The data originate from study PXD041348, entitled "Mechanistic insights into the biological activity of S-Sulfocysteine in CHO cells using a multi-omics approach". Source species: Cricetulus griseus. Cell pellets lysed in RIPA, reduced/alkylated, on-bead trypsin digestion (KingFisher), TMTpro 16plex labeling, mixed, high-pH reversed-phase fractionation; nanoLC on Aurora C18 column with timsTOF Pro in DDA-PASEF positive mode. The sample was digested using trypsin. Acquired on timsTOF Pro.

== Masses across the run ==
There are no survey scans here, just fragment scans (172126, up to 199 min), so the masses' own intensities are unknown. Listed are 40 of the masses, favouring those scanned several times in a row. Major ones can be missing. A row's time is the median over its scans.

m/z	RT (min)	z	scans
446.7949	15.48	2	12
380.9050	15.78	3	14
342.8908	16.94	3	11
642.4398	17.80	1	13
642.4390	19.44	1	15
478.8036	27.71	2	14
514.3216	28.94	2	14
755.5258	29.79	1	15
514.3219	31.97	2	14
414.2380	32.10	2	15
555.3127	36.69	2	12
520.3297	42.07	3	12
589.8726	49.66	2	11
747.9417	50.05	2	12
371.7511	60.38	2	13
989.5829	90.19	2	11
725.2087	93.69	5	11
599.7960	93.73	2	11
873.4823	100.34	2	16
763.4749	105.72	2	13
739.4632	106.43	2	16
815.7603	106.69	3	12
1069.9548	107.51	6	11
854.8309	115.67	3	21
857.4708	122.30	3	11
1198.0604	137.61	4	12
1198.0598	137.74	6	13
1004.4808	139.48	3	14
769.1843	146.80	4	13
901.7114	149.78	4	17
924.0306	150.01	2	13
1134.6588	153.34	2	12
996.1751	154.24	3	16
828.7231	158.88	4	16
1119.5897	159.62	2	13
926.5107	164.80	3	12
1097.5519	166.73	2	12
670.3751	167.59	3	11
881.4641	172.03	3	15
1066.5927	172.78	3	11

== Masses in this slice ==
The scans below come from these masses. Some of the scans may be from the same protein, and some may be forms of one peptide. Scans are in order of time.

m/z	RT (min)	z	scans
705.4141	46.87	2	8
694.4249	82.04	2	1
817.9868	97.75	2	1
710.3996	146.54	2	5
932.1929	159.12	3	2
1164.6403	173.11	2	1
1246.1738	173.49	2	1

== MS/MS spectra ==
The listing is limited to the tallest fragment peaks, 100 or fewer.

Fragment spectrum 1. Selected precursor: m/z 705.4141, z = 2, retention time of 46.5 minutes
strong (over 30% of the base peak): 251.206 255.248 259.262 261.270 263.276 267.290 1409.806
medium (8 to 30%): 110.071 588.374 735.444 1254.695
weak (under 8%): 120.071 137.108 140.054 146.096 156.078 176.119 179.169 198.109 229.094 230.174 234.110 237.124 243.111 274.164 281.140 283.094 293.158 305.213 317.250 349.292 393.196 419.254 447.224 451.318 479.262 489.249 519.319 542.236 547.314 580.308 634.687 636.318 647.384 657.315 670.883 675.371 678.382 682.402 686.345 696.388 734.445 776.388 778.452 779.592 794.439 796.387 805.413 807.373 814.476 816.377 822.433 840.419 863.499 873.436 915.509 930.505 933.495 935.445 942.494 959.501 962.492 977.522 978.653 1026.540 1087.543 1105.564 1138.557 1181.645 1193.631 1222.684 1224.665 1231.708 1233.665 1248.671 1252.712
Ions assigned: none
Assignment: no confident match

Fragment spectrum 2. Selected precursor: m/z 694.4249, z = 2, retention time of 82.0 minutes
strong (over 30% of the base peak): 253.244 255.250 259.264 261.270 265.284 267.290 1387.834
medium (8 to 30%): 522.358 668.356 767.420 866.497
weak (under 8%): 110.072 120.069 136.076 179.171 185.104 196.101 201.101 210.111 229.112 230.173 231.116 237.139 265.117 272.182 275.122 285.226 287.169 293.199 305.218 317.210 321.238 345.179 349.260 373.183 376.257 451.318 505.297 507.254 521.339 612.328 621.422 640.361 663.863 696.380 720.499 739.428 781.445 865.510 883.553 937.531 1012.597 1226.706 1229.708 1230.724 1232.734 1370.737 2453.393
Ions assigned: 451.318 (y1 +K[TMTpro]); 522.358 (y2 +A); 621.422 (y3 +V); 720.499 (y4 +V); 883.553 (y5 +Y); 1012.597 (y6 +E); 376.257 (b1 +[TMTpro]-A); 505.297 (b2 +E); 668.356 (b3 +Y); 767.420 (b4 +V); 866.497 (b5 +V); 937.531 (b6 +A); 640.361 (a3); 739.428 (a4); 1387.834 (precursor); 136.076 (imm Y)
Assignment: [TMTpro]-AEYVVAK[TMTpro]
Assignment confidence: fairly high, 90%
Other contenders: none
Protein: NADH dehydrogenase [ubiquinone] iron-sulfur protein 7, mitochondrial (H671_5g15035, A0A061HYL6)

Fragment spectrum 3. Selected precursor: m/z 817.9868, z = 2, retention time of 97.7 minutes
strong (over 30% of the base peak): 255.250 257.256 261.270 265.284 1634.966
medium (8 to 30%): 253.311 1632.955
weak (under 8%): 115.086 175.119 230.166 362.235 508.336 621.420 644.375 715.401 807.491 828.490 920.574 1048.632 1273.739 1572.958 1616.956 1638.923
Ions assigned: 508.336 (y2 +GK[TMTpro]); 621.420 (y3 +L); 807.491 (y5 +GE); 920.574 (y6 +L); 1048.632 (y8 +GA); 1273.739 (y10 +PQ); 362.235 (b1 +[TMTpro]-G); 644.375 (b4 +PQG); 715.401 (b5 +A); 828.490 (b6 +L); 1634.966 (precursor)
Assignment: [TMTpro]-GPQGALGELGK[TMTpro]
Assignment confidence: fairly high, 90%
Other contenders: none
Protein: Collagen alpha-2(VI) chain (Col6a2, A0A8C2LE95)

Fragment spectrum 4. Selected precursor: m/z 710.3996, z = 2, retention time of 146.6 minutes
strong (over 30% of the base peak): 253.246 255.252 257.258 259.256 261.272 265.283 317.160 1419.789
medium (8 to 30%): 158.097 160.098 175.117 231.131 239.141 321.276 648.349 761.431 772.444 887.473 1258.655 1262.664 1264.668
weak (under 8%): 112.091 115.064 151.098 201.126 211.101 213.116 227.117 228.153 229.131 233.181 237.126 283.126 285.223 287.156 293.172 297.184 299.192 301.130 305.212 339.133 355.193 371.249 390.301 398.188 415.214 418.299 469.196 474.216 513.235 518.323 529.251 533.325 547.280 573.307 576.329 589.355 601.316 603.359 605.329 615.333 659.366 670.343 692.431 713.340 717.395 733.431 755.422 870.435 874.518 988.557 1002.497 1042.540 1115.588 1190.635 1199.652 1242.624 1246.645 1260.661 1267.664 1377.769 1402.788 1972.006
Ions assigned: 175.117 (y1 +R); 659.366 (y5); 772.444 (y6 +L); 887.473 (y7 +D); 1002.497 (y8 +D); 418.299 (b1 +[TMTpro]-L); 533.325 (b2 +D); 648.349 (b3 +D); 761.431 (b4 +L); 874.518 (b5 +I); 988.557 (b6 +N); 229.131 (y2-NH3); 415.214 (y3-NH3); 529.251 (y4-NH3); 755.422 (y6-NH3); 870.435 (y7-NH3); 390.301 (a1); 1419.789 (precursor); 305.212 (tag ion)
Assignment: [TMTpro]-LDDLINWAR
Assignment confidence: fairly high, 90%
Other contenders: none
Protein: NADH dehydrogenase [ubiquinone] iron-sulfur protein 7, mitochondrial (H671_5g15035, A0A061HYL6)

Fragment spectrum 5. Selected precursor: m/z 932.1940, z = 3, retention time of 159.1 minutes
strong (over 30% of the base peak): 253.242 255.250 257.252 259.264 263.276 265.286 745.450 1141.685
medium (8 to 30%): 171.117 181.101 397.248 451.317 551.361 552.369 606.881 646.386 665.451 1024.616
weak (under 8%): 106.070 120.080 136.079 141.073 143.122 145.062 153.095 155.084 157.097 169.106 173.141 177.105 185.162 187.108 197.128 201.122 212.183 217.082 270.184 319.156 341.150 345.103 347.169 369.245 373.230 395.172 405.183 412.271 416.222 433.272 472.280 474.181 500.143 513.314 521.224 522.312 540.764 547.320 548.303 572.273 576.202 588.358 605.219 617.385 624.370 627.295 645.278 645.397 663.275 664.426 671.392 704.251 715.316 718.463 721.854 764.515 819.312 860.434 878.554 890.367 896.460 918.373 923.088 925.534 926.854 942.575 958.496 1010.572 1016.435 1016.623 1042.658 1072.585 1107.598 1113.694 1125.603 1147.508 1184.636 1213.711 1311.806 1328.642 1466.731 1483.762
Ions assigned: 451.317 (y1 +K[TMTpro]); 552.369 (y2 +T); 665.451 (y3 +L); 764.515 (y4 +V); 1010.572 (y6 +MD); 1125.603 (y7 +D); 1483.762 (y11); 433.272 (b1 +[TMTpro]-Q); 547.320 (b2 +N); 646.386 (b3 +V); 745.450 (b4 +V); 1141.685 (b8); 1311.806 (b10 +AV); 1107.598 (y7-H2O); 1466.731 (y11-NH3); 925.534 (b6-H2O); 1024.616 (b7-H2O); 1113.694 (a8)
Assignment: [TMTpro]-QNVVPTVVAVGSDVDMDVLTK[TMTpro]
Assignment confidence: high, 99%
Other contenders: none
Protein: Collagen alpha-2(VI) chain (Col6a2, A0A8C2LE95)

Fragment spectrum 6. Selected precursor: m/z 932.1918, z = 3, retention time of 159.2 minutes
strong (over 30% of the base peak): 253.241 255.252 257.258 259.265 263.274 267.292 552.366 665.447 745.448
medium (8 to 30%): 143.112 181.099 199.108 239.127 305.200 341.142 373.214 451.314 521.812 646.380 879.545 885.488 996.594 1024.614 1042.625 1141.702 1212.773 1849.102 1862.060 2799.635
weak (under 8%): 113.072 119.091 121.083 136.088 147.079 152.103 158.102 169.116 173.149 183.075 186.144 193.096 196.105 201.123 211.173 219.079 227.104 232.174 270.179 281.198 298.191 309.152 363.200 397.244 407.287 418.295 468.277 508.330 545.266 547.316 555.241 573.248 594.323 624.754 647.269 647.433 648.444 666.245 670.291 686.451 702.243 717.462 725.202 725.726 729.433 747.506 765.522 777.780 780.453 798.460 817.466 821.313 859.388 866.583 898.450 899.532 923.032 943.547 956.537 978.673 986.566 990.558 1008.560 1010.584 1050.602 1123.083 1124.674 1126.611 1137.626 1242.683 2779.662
Same precursor as scan 5 and at about the same time. Shared peaks include that scan's b2, b3, b4, b8, y1, y2, y3 and y6.
Ions assigned: 451.314 (y1 +K[TMTpro]); 552.366 (y2 +T); 665.447 (y3 +L); 879.545 (y5 +DV); 1010.584 (y6 +M); 547.316 (b2 +[TMTpro]-QN); 646.380 (b3 +V); 745.448 (b4 +V); 943.547 (b6 +PT); 1042.625 (b7 +V); 1141.702 (b8 +V); 647.433 (y3-H2O); 747.506 (y4-NH3); 1024.614 (b7-H2O); 1124.674 (b8-NH3); 270.179 (int(VVA)); 397.244 (int(VVPT)); 468.277 (int(PTVVA))
Assignment: [TMTpro]-QNVVPTVVAVGSDVDMDVLTK[TMTpro]
Assignment confidence: high, 99%
Other contenders: none
Protein: Collagen alpha-2(VI) chain (Col6a2, A0A8C2LE95)

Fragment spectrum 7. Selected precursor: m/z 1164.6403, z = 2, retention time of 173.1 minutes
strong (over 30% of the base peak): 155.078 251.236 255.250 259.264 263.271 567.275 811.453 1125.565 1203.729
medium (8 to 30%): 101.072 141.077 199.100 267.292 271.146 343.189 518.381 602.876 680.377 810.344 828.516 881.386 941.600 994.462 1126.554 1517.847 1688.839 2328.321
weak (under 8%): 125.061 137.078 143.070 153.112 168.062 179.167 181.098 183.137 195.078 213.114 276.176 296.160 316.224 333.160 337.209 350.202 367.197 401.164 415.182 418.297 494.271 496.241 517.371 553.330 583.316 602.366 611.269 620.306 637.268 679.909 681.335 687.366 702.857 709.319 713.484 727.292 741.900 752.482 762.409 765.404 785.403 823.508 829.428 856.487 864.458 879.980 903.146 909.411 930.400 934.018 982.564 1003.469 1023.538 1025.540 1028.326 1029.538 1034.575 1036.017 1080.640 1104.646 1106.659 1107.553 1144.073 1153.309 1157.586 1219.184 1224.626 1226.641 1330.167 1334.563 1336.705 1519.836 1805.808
Ions assigned: 316.224 (y3 +ALL); 811.453 (y8); 1125.565 (y11 +PGC[Carbamidomethyl]); 1224.626 (y12 +V); 418.297 (b1 +[TMTpro]-I); 517.371 (b2 +V); 713.484 (b4 +PV); 828.516 (b5 +D); 941.600 (b6 +I); 1104.646 (b7 +Y); 1203.729 (b8 +V); 1517.847 (b11 +PGC[Carbamidomethyl]); 1107.553 (y11-H2O); 296.160 (int(PPT)); 367.197 (int(PPTA)); 496.241 (int(PPTAE)); 567.275 (int(PPTAEA)); 687.366 (int(PVDIYV))
Assignment: [TMTpro]-IVPVDIYVPGC[Carbamidomethyl]PPTAEALL
Assignment confidence: high, 99%
Other contenders: none
Protein: NADH dehydrogenase [ubiquinone] iron-sulfur protein 7, mitochondrial (H671_5g15035, A0A061HYL6)

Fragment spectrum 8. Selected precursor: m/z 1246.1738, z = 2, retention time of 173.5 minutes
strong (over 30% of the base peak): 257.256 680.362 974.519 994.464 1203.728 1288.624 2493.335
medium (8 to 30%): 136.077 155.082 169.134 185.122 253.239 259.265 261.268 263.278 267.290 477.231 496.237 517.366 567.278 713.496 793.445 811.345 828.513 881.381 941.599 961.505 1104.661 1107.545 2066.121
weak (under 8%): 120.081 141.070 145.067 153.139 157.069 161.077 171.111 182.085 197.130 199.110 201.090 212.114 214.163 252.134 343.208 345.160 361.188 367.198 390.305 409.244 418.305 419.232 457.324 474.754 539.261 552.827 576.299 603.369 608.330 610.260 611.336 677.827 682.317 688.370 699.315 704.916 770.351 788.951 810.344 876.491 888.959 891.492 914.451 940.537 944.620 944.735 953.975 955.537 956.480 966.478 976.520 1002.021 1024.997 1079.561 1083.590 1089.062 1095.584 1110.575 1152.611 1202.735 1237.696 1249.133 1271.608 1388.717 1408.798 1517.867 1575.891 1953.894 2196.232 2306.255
Compared with scan 7, the neutral mass is about 163.07 Da heavier. Shared peaks include scan 7's b2, b4, b5, b6, b7 and b8. Moved by the same mass: that scan's y8 to 974.519 (y9 here), y11 to 1288.624 (y12 here).
Ions assigned: 608.330 (y5); 974.519 (y9); 1288.624 (y12 +PGC[Carbamidomethyl]); 517.366 (b2 +[TMTpro]-IV); 713.496 (b4 +PV); 828.513 (b5 +D); 941.599 (b6 +I); 1104.661 (b7 +Y); 1203.728 (b8 +V); 390.305 (a1); 367.198 (int(PPTA)); 496.237 (int(PPTAE)); 567.278 (int(PPTAEA)); 136.077 (imm Y)
Assignment: [TMTpro]-IVPVDIYVPGC[Carbamidomethyl]PPTAEALLY
Assignment confidence: fairly high, 90%
Other contenders: none
Protein: NADH dehydrogenase [ubiquinone] iron-sulfur protein 7, mitochondrial (H671_5g15035, A0A061HYL6)

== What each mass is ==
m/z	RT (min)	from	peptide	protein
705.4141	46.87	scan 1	not assigned	-
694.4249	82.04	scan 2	[TMTpro]-AEYVVAK[TMTpro]	NADH dehydrogenase [ubiquinone] iron-sulfur protein 7, mitochondrial (A0A061HYL6)
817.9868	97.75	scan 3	[TMTpro]-GPQGALGELGK[TMTpro]	Col6a2
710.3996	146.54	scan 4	[TMTpro]-LDDLINWAR	NADH dehydrogenase [ubiquinone] iron-sulfur protein 7, mitochondrial (A0A061HYL6)
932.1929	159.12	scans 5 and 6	[TMTpro]-QNVVPTVVAVGSDVDMDVLTK[TMTpro]	Col6a2
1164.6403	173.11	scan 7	[TMTpro]-IVPVDIYVPGC[Carbamidomethyl]PPTAEALL	NADH dehydrogenase [ubiquinone] iron-sulfur protein 7, mitochondrial (A0A061HYL6)
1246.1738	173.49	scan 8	[TMTpro]-IVPVDIYVPGC[Carbamidomethyl]PPTAEALLY	NADH dehydrogenase [ubiquinone] iron-sulfur protein 7, mitochondrial (A0A061HYL6)

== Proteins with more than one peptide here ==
- Scans 2, 4, 7 and 8: 4 peptides of NADH dehydrogenase [ubiquinone] iron-sulfur protein 7, mitochondrial (H671_5g15035, A0A061HYL6). These scans cover residues 148-163 and 261-280 of its 301 residues.
- Scans 3, 5 and 6: 2 peptides of Collagen alpha-2(VI) chain (Col6a2, A0A8C2LE95). These scans cover residues 482-492 and 974-994 of its 1026 residues.